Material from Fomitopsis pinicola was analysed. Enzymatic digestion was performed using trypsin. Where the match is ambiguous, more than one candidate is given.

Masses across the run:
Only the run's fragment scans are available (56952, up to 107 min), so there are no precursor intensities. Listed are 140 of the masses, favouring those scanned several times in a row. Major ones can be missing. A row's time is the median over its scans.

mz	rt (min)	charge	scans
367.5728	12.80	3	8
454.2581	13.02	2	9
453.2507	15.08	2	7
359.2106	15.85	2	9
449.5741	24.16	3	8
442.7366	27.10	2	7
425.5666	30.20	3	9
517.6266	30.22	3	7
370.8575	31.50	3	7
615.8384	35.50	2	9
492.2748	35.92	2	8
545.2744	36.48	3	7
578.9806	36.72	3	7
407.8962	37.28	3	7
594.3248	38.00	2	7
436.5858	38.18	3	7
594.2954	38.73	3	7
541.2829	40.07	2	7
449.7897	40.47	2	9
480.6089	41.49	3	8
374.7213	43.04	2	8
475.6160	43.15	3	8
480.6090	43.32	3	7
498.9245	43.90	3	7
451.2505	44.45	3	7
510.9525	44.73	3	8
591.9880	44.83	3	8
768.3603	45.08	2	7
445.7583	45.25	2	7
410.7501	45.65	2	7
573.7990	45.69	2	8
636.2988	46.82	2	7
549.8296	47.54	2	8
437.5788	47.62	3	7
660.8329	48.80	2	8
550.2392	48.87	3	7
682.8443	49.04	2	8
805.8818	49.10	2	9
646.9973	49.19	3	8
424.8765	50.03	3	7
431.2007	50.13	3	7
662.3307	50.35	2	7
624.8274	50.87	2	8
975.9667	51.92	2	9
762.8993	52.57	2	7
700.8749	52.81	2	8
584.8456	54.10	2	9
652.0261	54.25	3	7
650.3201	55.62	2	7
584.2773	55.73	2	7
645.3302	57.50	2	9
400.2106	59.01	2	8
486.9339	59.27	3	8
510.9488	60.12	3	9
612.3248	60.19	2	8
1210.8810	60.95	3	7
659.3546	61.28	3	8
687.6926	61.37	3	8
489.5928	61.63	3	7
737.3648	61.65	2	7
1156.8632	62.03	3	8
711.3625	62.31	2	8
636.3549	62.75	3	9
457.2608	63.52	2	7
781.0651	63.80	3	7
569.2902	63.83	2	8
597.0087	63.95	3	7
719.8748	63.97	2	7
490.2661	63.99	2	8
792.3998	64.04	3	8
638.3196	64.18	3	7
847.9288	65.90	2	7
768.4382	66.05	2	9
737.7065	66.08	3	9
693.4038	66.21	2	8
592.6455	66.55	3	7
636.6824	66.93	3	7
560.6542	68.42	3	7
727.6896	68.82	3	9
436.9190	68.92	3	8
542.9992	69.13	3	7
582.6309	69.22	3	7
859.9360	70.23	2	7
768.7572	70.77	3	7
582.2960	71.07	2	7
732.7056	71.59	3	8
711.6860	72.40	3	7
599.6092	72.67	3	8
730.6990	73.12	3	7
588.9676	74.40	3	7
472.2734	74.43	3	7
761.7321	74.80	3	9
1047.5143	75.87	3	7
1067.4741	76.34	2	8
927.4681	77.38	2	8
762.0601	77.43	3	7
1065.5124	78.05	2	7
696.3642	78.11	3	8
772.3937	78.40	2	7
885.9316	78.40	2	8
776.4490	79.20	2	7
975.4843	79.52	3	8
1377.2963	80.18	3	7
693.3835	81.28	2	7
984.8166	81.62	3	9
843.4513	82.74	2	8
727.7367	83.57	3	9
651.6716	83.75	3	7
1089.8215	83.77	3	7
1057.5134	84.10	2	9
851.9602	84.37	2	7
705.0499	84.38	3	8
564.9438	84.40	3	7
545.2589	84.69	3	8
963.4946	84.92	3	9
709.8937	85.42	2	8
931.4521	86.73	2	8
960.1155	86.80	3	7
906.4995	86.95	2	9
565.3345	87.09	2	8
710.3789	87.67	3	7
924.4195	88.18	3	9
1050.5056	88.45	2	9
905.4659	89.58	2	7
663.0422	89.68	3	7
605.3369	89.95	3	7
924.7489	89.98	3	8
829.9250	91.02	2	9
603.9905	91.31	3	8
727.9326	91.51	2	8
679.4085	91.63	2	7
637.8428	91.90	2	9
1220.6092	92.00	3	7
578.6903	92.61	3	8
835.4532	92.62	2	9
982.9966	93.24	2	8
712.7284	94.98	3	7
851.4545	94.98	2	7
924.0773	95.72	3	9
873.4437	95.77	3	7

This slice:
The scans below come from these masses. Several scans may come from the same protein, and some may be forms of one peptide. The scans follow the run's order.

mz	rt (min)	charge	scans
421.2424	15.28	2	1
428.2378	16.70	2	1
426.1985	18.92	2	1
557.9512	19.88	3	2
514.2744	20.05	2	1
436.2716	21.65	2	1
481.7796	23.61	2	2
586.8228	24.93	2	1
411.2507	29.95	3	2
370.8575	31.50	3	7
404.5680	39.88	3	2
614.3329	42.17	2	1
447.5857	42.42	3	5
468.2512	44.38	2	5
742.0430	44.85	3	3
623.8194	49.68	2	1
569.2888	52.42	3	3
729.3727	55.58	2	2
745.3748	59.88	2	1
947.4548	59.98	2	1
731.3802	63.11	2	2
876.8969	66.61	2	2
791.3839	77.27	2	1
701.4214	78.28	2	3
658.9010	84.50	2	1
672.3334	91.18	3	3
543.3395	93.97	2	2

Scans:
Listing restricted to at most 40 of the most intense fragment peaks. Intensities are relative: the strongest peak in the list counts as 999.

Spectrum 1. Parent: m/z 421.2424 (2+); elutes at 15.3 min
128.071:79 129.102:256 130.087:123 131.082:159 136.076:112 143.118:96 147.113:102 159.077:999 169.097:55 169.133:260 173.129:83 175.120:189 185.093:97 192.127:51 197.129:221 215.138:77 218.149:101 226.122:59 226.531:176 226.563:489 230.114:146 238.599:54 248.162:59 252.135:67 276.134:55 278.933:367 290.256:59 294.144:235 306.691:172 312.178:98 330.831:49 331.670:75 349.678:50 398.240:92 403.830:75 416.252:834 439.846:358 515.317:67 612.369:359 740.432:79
Marked peaks: y1 +K 147.113; y2 +A 218.149; y4 +PT 416.252; y5 +V 515.317; y6 +P 612.369; y6^2 306.691; y8 +GA 740.432; b2 +TG 159.077; b3 +A 230.114; y1-H2O 129.102; y1-NH3 130.087; y4-H2O 398.240; a2 131.082; internal AP 169.097; internal PV-CO 169.133; internal PV 197.129
Possible identities:
* TGAPVPTAK 99%
Source protein: 40S ribosomal protein S20 (DAEQUDRAFT_703080, A0A165TI18, Daedalea quercina)

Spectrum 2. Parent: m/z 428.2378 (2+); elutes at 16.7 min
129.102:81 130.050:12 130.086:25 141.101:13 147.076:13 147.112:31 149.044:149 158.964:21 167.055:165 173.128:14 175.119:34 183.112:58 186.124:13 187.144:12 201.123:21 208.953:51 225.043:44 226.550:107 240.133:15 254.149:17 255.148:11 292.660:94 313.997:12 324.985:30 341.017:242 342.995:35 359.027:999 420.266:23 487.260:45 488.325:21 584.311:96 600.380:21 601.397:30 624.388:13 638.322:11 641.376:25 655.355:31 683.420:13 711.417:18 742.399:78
Marked peaks: y1 +R 175.119; y5^2 292.660; y6 +A 655.355; y7 +S 742.399; b2 +LS 201.123; b6 584.311; y2-NH3 255.148; y6-NH3 638.322; b2-H2O 183.112; b3-H2O 254.149; a2 173.128
Possible identities:
* LSATPNPR 25%
* LASTPNPR 20%
* other 55%
Two adjacent residues could be the other way round.

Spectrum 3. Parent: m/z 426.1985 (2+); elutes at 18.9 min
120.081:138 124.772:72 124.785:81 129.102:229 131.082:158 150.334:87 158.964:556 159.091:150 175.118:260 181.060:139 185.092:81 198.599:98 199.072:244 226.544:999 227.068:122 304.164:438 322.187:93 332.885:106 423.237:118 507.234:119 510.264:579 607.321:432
Marked peaks: y1 +R 175.118; y2 +F 322.187; y3 +T 423.237; y4 +S 510.264; y5 +P 607.321; y5^2 304.164; b2-H2O 227.068; internal PS 185.092; imm F 120.081
Possible identities:
* EDPSTFR 99%
Source protein: Protein transport protein SEC23 (FOMPIDRAFT_1167779, S8DYH1, Fomitopsis schrenkii)

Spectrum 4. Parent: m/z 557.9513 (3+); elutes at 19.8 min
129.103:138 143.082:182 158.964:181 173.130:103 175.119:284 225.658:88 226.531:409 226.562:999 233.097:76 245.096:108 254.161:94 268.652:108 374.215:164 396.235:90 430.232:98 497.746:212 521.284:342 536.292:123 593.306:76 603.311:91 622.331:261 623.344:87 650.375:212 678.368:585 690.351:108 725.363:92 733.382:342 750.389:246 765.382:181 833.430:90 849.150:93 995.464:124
Marked peaks: y1 +R 175.119; y4 +GAA 374.215; y5 +F 521.284; y6 +T 622.331; y7 +Q 750.389; y9^2 +PM[Oxidation] 497.746; y14^2 765.382; b2 +AA 143.082; b4 +PR 396.235; b7 +PGQ 678.368; y8-CH4SO 833.430; y14-CH4SO^2 733.382; a7 650.375; internal PRPGQ 536.292
Possible identities:
* AAPRPGQPM[Oxidation]QTFGAAR 99%
Source protein: Protein transport protein SEC23 (FOMPIDRAFT_1167779, S8DYH1, Fomitopsis schrenkii)

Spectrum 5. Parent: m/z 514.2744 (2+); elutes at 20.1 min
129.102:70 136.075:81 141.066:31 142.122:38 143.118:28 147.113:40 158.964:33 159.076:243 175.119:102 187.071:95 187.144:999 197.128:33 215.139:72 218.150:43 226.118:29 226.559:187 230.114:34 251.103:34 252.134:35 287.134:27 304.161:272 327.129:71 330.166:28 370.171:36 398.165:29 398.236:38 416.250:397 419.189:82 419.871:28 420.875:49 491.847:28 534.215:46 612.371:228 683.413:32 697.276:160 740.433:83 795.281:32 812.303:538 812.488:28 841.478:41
Compared with scan 1, this peptide measures about 186.06 Da heavier. Recurring here: that scan's y1, y2, y4, y6 and y8.
Marked peaks: y1 +K 147.113; y2 +A 218.150; y4 +PT 416.250; y6 +PV 612.371; y7 +A 683.413; y8 +G 740.433; y9 +T 841.478; b2 +DA 187.071; y1-H2O 129.102; y4-H2O 398.236; b4-H2O 327.129; b5-H2O 398.165; a2 159.076; internal GAP 226.118; internal ATG 230.114
Possible identities:
* DATGAPVPTAK 99%
Source protein: 40S ribosomal protein S20 (DAEQUDRAFT_703080, A0A165TI18, Daedalea quercina)

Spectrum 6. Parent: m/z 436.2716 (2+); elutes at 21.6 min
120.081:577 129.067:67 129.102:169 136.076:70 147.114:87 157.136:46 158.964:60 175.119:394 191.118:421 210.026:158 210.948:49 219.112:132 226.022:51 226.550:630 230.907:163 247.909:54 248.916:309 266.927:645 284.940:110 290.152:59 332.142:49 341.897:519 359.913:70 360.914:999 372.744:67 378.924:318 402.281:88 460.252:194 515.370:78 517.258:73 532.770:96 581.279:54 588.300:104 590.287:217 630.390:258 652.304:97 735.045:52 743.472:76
Marked peaks: y1 +R 175.119; y3 +VK 402.281; y4 +I 515.370; y5 +D 630.390; y6 +I 743.472; b2 +GA 129.067
Possible identities:
* GAIDIVKR 80%
* other 20%
Source protein: orotate phosphoribosyltransferase (DAEQUDRAFT_725301, A0A165R7G4, Daedalea quercina), if the peptide is right

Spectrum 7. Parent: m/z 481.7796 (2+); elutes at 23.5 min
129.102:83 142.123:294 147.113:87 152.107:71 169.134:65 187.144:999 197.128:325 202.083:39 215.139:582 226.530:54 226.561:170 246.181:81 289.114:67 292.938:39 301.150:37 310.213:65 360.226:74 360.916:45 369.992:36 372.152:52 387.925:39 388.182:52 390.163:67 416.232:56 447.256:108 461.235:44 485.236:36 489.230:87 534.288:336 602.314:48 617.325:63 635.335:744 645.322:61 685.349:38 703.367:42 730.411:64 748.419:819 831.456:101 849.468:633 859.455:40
Marked peaks: y1 +K 147.113; y2 +V 246.181; y3 +N 360.226; y4 +S 447.256; y5 +S 534.288; y6 +T 635.335; y7 +L 748.419; y8 +T 849.468; b2 +IT 215.139; y1-H2O 129.102; y6-H2O 617.325; y7-H2O 730.411; y8-H2O 831.456; y8-H2O^2 416.232; b2-H2O 197.128; b3-H2O 310.213; a2 187.144; internal SN 202.083; internal SSN 289.114; internal SNV 301.150; internal SSNV 388.182; internal TSSN 390.163
Possible identities:
* ITLTSSNVK 99%
Source protein: 40S ribosomal protein S20 (DAEQUDRAFT_703080, A0A165TI18, Daedalea quercina)

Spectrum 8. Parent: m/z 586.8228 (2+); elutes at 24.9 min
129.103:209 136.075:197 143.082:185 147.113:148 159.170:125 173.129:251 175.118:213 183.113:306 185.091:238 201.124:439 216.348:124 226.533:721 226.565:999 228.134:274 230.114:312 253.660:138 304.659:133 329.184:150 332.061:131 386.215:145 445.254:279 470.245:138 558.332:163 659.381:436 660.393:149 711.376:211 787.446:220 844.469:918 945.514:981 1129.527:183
Marked peaks: y1 +R 175.118; y4 +VNG 445.254; y5 +L 558.332; y6 +T 659.381; y7 +Q 787.446; y8 +G 844.469; y9 +T 945.514; b3 +GAV 228.134; b4 +T 329.184; b8-NH3 711.376; internal VT-CO 173.129; internal VT-H2O 183.113; internal VT 201.124; internal QT 230.114
Possible identities:
* GAVTGQTLVNGR 99%
Source protein: ABC transporter domain-containing protein (FOMPIDRAFT_1119813, S8EEX5, Fomitopsis schrenkii)

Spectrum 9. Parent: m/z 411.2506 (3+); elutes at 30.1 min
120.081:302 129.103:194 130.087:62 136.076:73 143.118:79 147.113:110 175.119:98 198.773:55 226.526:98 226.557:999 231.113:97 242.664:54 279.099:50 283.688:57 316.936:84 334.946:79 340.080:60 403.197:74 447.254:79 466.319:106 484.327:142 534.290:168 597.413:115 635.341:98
Relative to scan 7, the neutral mass is about 269.19 Da heavier. Recurring here: that scan's y1, y4, y5 and y6. Shifted by that mass: scan 7's b2 to 484.327 (b4 here).
Marked peaks: y1 +K 147.113; y4 +SNV 447.254; y5 +S 534.290; y6 +T 635.341; b4 484.327; b4^2 242.664; b5 +L 597.413; y1-H2O 129.103; y1-NH3 130.087; b4-H2O 466.319
Possible identities:
* IRITLTSSNVK 99%
Source protein: 40S ribosomal protein S20 (DAEQUDRAFT_703080, A0A165TI18, Daedalea quercina)

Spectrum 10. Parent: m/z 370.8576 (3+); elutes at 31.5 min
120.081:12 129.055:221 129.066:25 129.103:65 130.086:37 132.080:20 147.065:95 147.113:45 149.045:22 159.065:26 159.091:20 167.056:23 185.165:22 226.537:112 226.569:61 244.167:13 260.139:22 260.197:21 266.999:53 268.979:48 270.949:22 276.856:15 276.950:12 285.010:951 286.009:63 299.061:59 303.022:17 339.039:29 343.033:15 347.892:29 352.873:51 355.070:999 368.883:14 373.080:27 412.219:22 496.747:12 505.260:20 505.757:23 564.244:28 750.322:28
Marked peaks: y1 +K 147.113; y2 +L 260.197; y6^2 412.219; y7^2 +W 505.260; y1-H2O 129.103; y1-NH3 130.086; y7-NH3^2 496.747; a2 260.139; imm W 159.091; y7^2 M+1 505.757
Possible identities:
* TWDRYELK 90%
Source protein: 40S ribosomal protein S20 (DAEQUDRAFT_703080, A0A165TI18, Daedalea quercina)

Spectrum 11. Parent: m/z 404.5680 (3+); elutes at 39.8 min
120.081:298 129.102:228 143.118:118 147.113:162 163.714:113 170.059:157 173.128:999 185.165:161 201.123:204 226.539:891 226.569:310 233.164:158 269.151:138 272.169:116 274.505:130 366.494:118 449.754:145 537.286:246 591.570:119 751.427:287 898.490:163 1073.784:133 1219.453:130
Marked peaks: y2 +PR 272.169; y4 +HQ 537.286; y4^2 269.151; y6 +TI 751.427; y7 +F 898.490; y7^2 449.754; b2 +TV 201.123; a2 173.128; imm F 120.081
Possible identities:
* TVIFTIHQPR 99%
Source protein: ABC transporter domain-containing protein (FOMPIDRAFT_1119813, S8EEX5, Fomitopsis schrenkii)

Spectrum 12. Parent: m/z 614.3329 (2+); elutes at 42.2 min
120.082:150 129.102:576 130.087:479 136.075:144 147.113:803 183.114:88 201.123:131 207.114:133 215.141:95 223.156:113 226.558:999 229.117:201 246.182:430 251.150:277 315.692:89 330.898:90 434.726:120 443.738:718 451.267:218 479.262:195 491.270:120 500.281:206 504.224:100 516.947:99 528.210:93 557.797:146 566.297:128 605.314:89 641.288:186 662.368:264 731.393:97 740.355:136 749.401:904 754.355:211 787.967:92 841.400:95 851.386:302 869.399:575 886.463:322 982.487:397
Marked peaks: y1 +K 147.113; y2 +V 246.182; y6 662.368; y7 +S 749.401; y8 +H 886.463; y8^2 443.738; y9^2 +L 500.281; y10^2 +D 557.797; b2 +ID 229.117; b4 +LH 479.262; b5 +S 566.297; b7 +SS 740.355; b8 +E 869.399; b9 +I 982.487; y1-H2O 129.102; y1-NH3 130.087; y7-H2O 731.393; y8-H2O^2 434.726; y9-H2O^2 491.270; b8-H2O 851.386; a2 201.123; a4 451.267; internal LH-CO 223.156; internal LH 251.150
Possible identities:
* IDLHSSSEIVK 99%
Source protein: 40S ribosomal protein S20 (DAEQUDRAFT_703080, A0A165TI18, Daedalea quercina)

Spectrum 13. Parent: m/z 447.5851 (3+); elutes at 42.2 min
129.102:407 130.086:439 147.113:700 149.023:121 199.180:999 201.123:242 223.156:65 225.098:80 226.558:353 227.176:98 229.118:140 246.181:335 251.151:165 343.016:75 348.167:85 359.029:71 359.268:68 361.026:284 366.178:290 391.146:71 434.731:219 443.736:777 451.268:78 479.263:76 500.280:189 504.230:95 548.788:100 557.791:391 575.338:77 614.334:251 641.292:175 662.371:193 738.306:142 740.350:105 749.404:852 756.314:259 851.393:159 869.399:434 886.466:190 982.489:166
Against scan 12, the neutral mass is about 113.08 Da heavier. Recurring here: scan 12's y1, y2, y6, y7, y8, y8^2, y9^2 and y10^2. Moved by the same mass: scan 12's b8 to 982.489 (b9 here).
Marked peaks: y1 +K 147.113; y2 +V 246.181; y3 +I 359.268; y5 +SE 575.338; y6 +S 662.371; y7 +S 749.404; y8 +H 886.466; y8^2 443.736; y9^2 +L 500.280; y10^2 +D 557.791; y11^2 +I 614.334; b2 +LI 227.176; b9 982.489; y1-H2O 129.102; y1-NH3 130.086; y8-H2O^2 434.731; y10-H2O^2 548.788; a2 199.180; internal ID-CO 201.123; internal LH-CO 223.156; internal HS 225.098; internal ID 229.118; internal LH 251.151; internal DLH 366.178; internal SSSE 391.146; internal IDLH 479.263
Possible identities:
* LIDLHSSSEIVK 99%
Source protein: 40S ribosomal protein S20 (DAEQUDRAFT_703080, A0A165TI18, Daedalea quercina)

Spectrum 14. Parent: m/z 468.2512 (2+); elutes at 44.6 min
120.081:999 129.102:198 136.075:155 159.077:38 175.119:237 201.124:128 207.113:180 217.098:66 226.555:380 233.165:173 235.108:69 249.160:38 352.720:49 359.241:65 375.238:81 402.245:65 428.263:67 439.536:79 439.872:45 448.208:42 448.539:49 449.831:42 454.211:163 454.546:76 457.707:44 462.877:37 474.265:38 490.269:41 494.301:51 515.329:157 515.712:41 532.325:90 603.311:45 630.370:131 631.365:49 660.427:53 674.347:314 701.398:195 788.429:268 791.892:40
Marked peaks: y1 +R 175.119; y3 +IN 402.245; y4 +L 515.329; y6 +AD 701.398; y7 +S 788.429; b2 +FS 235.108; b2-H2O 217.098; a2 207.113; internal SA 159.077; imm F 120.081
Possible identities:
* FSADLINR 98%
Source protein: 40S ribosomal protein S20 (DAEQUDRAFT_703080, A0A165TI18, Daedalea quercina)

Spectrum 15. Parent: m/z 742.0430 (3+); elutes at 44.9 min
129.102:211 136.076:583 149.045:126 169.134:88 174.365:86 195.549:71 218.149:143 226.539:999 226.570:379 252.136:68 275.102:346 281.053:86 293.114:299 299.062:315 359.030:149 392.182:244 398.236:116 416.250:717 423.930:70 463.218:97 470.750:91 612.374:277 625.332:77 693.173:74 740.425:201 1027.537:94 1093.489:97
Against scan 5, this peptide measures about 1196.57 Da heavier. The peaks in common include scan 5's y2, y4, y6 and y8.
Marked peaks: y2 +AK 218.149; y4 +PT 416.250; y6 +PV 612.374; y8 +GA 740.425; y11 +DAT 1027.537; b2 +[Acetyl]-SY 293.114; b3 +V 392.182; b4 +A 463.218; y1-H2O 129.102; y4-H2O 398.236; b2-H2O 275.102; imm Y 136.076
Possible identities:
* [Acetyl]-SYVAKGEKEYDATGAPVPTAK 90%
Source protein: 40S ribosomal protein S20 (DAEQUDRAFT_703080, A0A165TI18, Daedalea quercina)

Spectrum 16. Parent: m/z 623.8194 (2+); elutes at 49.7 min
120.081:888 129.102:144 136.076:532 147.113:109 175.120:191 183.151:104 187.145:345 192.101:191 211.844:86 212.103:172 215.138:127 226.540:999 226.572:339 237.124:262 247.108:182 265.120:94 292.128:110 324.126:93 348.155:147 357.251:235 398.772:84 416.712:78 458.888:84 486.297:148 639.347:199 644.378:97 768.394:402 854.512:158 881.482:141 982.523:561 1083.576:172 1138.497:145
Marked peaks: y1 +R 175.120; y5 639.347; y6 +E 768.394; y7 +I 881.482; y8 +T 982.523; y9 +T 1083.576; b2 +YT 265.120; b2-H2O 247.108; b3-H2O 348.155; a2 237.124; imm Y 136.076
Possible identities:
* YTTIEYTLSR 99%
Source protein: Protein transport protein SEC23 (FOMPIDRAFT_1167779, S8DYH1, Fomitopsis schrenkii)

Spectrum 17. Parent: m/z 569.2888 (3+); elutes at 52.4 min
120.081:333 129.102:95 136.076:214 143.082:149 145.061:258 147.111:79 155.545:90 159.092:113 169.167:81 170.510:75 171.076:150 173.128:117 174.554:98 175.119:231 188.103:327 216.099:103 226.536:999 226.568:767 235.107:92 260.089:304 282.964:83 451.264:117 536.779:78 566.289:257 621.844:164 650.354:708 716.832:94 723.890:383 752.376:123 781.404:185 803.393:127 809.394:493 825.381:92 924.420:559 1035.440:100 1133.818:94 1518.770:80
Marked peaks: y1 +R 175.119; y7 803.393; y11^2 621.844; y12^2 +G 650.354; y13^2 +F 723.890; y14^2 +D 781.404; b2 +SG 145.061; b3 +D 260.089; imm F 120.081
Possible identities:
* SGDFGGIRLPETETAR 90%
Source protein: ABC transporter domain-containing protein (FOMPIDRAFT_1119813, S8EEX5, Fomitopsis schrenkii)
Looks chimeric with: NTDGWDIYR, charge 2, m/z 570.26; its peaks: b2 216.099; y3 451.264; y5 752.376; y6 809.394; y7 924.420

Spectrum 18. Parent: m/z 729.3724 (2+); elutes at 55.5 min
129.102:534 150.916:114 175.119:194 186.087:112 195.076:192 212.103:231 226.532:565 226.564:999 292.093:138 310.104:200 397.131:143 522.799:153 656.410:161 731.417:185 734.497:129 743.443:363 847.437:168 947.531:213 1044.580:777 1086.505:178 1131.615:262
Marked peaks: y1 +R 175.119; y6 656.410; y7 +S 743.443; y9 +GF 947.531; y10 +P 1044.580; y10^2 522.799; y11 +S 1131.615; b2 +NP 212.103; b2-NH3 195.076; b3-NH3 310.104; b4-NH3 397.131
Possible identities:
* NPDSPGFSPAVTLR 99%
Source protein: Phospholipase A-2-activating protein (FOMPIDRAFT_1038034, S8E0D1, Fomitopsis schrenkii)

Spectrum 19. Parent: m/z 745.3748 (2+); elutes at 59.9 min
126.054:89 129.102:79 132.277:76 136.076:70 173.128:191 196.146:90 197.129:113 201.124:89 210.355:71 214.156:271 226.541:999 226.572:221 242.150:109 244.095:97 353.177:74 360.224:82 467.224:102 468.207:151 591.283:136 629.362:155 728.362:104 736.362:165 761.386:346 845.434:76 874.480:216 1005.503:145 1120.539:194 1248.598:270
Marked peaks: y5 591.283; y7 +GL 761.386; y8 +L 874.480; y9 +M 1005.503; y10 +D 1120.539; y11 +Q 1248.598; b2 +QI 242.150; b3-NH3 353.177; b4-H2O 467.224; b4-NH3 468.207; a2 214.156; precursor-H2O^2 736.362; internal LS-CO 173.128; internal LS 201.124; internal QD 244.095
Possible identities:
* QIQDMLGLSSQNR 99%
Source protein: Protein transport protein SEC23 (FOMPIDRAFT_1167779, S8DYH1, Fomitopsis schrenkii)

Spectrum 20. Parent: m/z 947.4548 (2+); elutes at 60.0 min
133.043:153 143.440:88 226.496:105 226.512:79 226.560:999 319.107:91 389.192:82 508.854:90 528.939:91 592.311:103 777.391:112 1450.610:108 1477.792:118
Marked peaks: y5 592.311; y7 +GQ 777.391; b3 +SAC[Carbamidomethyl] 319.107; imm C(cam) 133.043
Possible identities:
* SAC[Carbamidomethyl]VGETEIGIGQTSAWK 60%
* other 40%
Source protein: Protein transport protein SEC23 (FOMPIDRAFT_1167779, S8DYH1, Fomitopsis schrenkii), if the peptide is right

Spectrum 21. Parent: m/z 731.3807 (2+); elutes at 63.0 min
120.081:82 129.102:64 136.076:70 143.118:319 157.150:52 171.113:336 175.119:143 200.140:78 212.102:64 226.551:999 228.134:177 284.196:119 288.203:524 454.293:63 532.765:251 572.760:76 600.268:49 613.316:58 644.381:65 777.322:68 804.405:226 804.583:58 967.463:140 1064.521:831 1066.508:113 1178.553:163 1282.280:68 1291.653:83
Marked peaks: y1 +R 175.119; y2 +I 288.203; y6 804.405; y7 +Y 967.463; y8 +P 1064.521; y8^2 532.765; y9 +N 1178.553; y10 +L 1291.653; b2 +AV 171.113; b3 +L 284.196; a2 143.118; internal LN-CO 200.140; internal NP 212.102; internal LN 228.134; internal PYC[Carbamidomethyl]QID 777.322; imm Y 136.076
Possible identities:
* AVLNPYC[Carbamidomethyl]QIDIR 99%
Source protein: Protein transport protein SEC23 (FOMPIDRAFT_1167779, S8DYH1, Fomitopsis schrenkii)

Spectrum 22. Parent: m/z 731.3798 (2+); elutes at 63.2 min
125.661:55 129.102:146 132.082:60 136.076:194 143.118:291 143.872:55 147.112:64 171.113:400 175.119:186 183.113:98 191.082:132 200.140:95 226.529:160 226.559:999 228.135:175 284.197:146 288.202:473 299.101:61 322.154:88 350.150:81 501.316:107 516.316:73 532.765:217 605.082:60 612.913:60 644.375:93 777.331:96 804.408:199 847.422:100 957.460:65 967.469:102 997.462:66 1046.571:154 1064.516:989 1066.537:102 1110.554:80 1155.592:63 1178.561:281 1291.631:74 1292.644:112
Same precursor as scan 21 and at about the same time. Shared peaks include scan 21's y1, y2, y6, y7, y8, y8^2, y9 and y10.
Marked peaks: y1 +R 175.119; y2 +I 288.202; y4 +ID 516.316; y5 +Q 644.375; y6 +C[Carbamidomethyl] 804.408; y7 +Y 967.469; y8 +P 1064.516; y8^2 532.765; y9 +N 1178.561; y10 +L 1291.631; b2 +AV 171.113; b3 +L 284.197; a2 143.118; internal LN-CO 200.140; internal LN 228.135; imm Y 136.076; y10 M+1 1292.644
Possible identities:
* AVLNPYC[Carbamidomethyl]QIDIR 99%
Source protein: Protein transport protein SEC23 (FOMPIDRAFT_1167779, S8DYH1, Fomitopsis schrenkii)

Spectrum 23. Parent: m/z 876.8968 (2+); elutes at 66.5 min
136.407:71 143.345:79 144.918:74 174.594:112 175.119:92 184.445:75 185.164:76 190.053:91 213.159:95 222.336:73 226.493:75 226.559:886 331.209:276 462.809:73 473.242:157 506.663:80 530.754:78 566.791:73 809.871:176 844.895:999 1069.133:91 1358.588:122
Marked peaks: y1 +R 175.119; y3 +GV 331.209; y8^2 473.242; y9^2 +D 530.754; b1 +[Acetyl]-M[Oxidation] 190.053; b11-CH4SO 1358.588; precursor-CH4SO^2 844.895
Possible identities:
* [Acetyl]-M[Oxidation]LNFEDVEDRDGVR 90%
Source protein: Protein transport protein SEC23 (FOMPIDRAFT_1167779, S8DYH1, Fomitopsis schrenkii)

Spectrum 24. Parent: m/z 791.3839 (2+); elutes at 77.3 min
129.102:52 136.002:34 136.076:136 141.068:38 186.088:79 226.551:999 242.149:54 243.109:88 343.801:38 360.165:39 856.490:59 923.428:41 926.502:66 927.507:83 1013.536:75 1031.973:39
Marked peaks: y8 926.502; y9 +S 1013.536; b2 +AN 186.088; b3 +G 243.109; y1-H2O 129.102; imm Y 136.076
Possible identities:
* ANGYYSPLTYFASK 90%
Source protein: ABC transporter domain-containing protein (FOMPIDRAFT_1119813, S8EEX5, Fomitopsis schrenkii)

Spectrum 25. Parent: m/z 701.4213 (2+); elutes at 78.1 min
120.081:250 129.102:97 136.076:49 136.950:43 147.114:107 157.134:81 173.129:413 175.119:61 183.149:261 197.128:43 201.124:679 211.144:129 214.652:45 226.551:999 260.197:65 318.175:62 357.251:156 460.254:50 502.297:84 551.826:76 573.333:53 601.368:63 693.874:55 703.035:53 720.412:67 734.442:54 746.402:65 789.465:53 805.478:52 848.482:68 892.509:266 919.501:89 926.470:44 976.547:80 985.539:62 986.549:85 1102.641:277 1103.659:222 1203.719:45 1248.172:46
Marked peaks: y1 +K 147.114; y2 +L 260.197; y3 +P 357.251; y6 +LYT 734.442; y7 +A 805.478; y8 +S 892.509; y10 +PI 1102.641; y10^2 551.826; y11^2 +V 601.368; b2 +TV 201.124; y1-H2O 129.102; a2 173.129; internal PI-CO 183.149; internal VP 197.128; internal PI 211.144; imm Y 136.076
Possible identities:
* TVVPISALYTPLK 99%
Source protein: Protein transport protein SEC23 (FOMPIDRAFT_1167779, S8DYH1, Fomitopsis schrenkii)

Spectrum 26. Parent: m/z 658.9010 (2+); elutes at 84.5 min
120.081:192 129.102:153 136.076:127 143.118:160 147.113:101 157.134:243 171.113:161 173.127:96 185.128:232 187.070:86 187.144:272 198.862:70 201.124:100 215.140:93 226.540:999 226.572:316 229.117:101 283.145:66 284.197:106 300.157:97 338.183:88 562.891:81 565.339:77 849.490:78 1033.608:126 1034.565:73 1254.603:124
Marked peaks: y1 +K 147.113; y5 565.339; y8 +GNL 849.490; y10 +AL 1033.608; b2 +AL 185.128; b3 +V 284.197; y1-H2O 129.102; y2-NH3 201.124; a2 157.134; imm Y 136.076
Possible identities:
* ALVALGNLLYAAK 90%
Source protein: Phospholipase A-2-activating protein (FOMPIDRAFT_1038034, S8E0D1, Fomitopsis schrenkii)

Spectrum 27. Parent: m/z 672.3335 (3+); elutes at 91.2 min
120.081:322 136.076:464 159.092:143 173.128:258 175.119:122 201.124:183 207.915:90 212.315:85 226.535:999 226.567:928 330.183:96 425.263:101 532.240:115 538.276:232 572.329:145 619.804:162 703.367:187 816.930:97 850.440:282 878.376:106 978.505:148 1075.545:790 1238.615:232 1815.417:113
Marked peaks: y1 +R 175.119; y3 +HL 425.263; y4 +F 572.329; y5 +M 703.367; y6 +F 850.440; y7 +Q 978.505; y8 +P 1075.545; y8^2 538.276; y9 +Y 1238.615; y9^2 619.804; b2 +LS 201.124; a2 173.128; imm F 120.081; imm Y 136.076
Possible identities:
* LSDNFSIYPQFMFHLR 99%
Source protein: Protein transport protein SEC23 (FOMPIDRAFT_1167779, S8DYH1, Fomitopsis schrenkii)

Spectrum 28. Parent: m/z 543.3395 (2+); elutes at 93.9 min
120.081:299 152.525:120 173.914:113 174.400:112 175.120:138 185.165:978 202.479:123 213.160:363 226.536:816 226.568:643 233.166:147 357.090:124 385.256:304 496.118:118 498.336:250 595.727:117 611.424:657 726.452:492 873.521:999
Marked peaks: y1 +R 175.120; y3 +PL 385.256; y4 +L 498.336; y5 +I 611.424; y6 +D 726.452; y7 +F 873.521; b2 +VL 213.160; a2 185.165; imm F 120.081
Possible identities:
* VLFDILPLR 99%
Source protein: ABC transporter domain-containing protein (FOMPIDRAFT_1119813, S8EEX5, Fomitopsis schrenkii)

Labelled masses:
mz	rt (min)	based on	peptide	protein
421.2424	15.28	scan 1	TGAPVPTAK	40S ribosomal protein S20 (A0A165TI18)
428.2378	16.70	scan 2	LSATPNPR (only a guess)	-
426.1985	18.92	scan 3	EDPSTFR	Protein transport protein SEC23 (S8DYH1)
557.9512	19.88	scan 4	AAPRPGQPM[Oxidation]QTFGAAR	Protein transport protein SEC23 (S8DYH1)
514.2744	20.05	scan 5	DATGAPVPTAK	40S ribosomal protein S20 (A0A165TI18)
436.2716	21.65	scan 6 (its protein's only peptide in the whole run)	GAIDIVKR (uncertain)	orotate phosphoribosyltransferase (A0A165R7G4), if the peptide is right (rests on one peptide)
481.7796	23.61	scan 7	ITLTSSNVK	40S ribosomal protein S20 (A0A165TI18)
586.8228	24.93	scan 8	GAVTGQTLVNGR	ABC transporter domain-containing protein (S8EEX5)
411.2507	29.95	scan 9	IRITLTSSNVK	40S ribosomal protein S20 (A0A165TI18)
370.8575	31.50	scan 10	TWDRYELK	40S ribosomal protein S20 (A0A165TI18)
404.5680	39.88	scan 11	TVIFTIHQPR	ABC transporter domain-containing protein (S8EEX5)
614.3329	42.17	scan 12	IDLHSSSEIVK	40S ribosomal protein S20 (A0A165TI18)
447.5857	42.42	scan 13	LIDLHSSSEIVK	40S ribosomal protein S20 (A0A165TI18)
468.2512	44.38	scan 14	FSADLINR	40S ribosomal protein S20 (A0A165TI18)
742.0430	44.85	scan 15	[Acetyl]-SYVAKGEKEYDATGAPVPTAK	40S ribosomal protein S20 (A0A165TI18)
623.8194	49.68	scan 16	YTTIEYTLSR	Protein transport protein SEC23 (S8DYH1)
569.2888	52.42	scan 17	SGDFGGIRLPETETAR	ABC transporter domain-containing protein (S8EEX5)
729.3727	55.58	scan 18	NPDSPGFSPAVTLR	Phospholipase A-2-activating protein (S8E0D1)
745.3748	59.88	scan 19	QIQDMLGLSSQNR	Protein transport protein SEC23 (S8DYH1)
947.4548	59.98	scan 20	SAC[Carbamidomethyl]VGETEIGIGQTSAWK (uncertain)	Protein transport protein SEC23 (S8DYH1), if the peptide is right
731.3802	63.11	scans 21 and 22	AVLNPYC[Carbamidomethyl]QIDIR	Protein transport protein SEC23 (S8DYH1)
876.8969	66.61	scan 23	[Acetyl]-M[Oxidation]LNFEDVEDRDGVR	Protein transport protein SEC23 (S8DYH1)
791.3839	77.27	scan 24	ANGYYSPLTYFASK	ABC transporter domain-containing protein (S8EEX5)
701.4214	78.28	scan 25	TVVPISALYTPLK	Protein transport protein SEC23 (S8DYH1)
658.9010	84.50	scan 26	ALVALGNLLYAAK	Phospholipase A-2-activating protein (S8E0D1)
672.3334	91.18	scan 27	LSDNFSIYPQFMFHLR	Protein transport protein SEC23 (S8DYH1)
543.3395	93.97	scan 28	VLFDILPLR	ABC transporter domain-containing protein (S8EEX5)

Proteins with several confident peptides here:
- Scans 1, 5, 7, 9, 10, 12, 13, 14 and 15: 9 peptides of 40S ribosomal protein S20 (DAEQUDRAFT_703080, A0A165TI18, Daedalea quercina). These scans cover residues 2-22, 26-36, 41-48, 82-89 and 94-105 of its 124 residues.
- Scans 3, 4, 16, 19, 21, 22, 23, 25 and 27: 8 peptides of Protein transport protein SEC23 (FOMPIDRAFT_1167779, S8DYH1, Fomitopsis schrenkii). These scans cover residues 1-14, 30-42, 63-74, 109-118, 195-223 and 556-578 of its 763 residues. Scan 20 may belong here too.
- Scans 8, 11, 17, 24 and 28: 5 peptides of ABC transporter domain-containing protein (FOMPIDRAFT_1119813, S8EEX5, Fomitopsis schrenkii). These scans cover residues 345-360, 422-433, 561-570 and 856-878 of its 1045 residues.
- Scans 18 and 26: 2 peptides of Phospholipase A-2-activating protein (FOMPIDRAFT_1038034, S8E0D1, Fomitopsis schrenkii). These scans cover residues 42-55 and 772-784 of its 827 residues.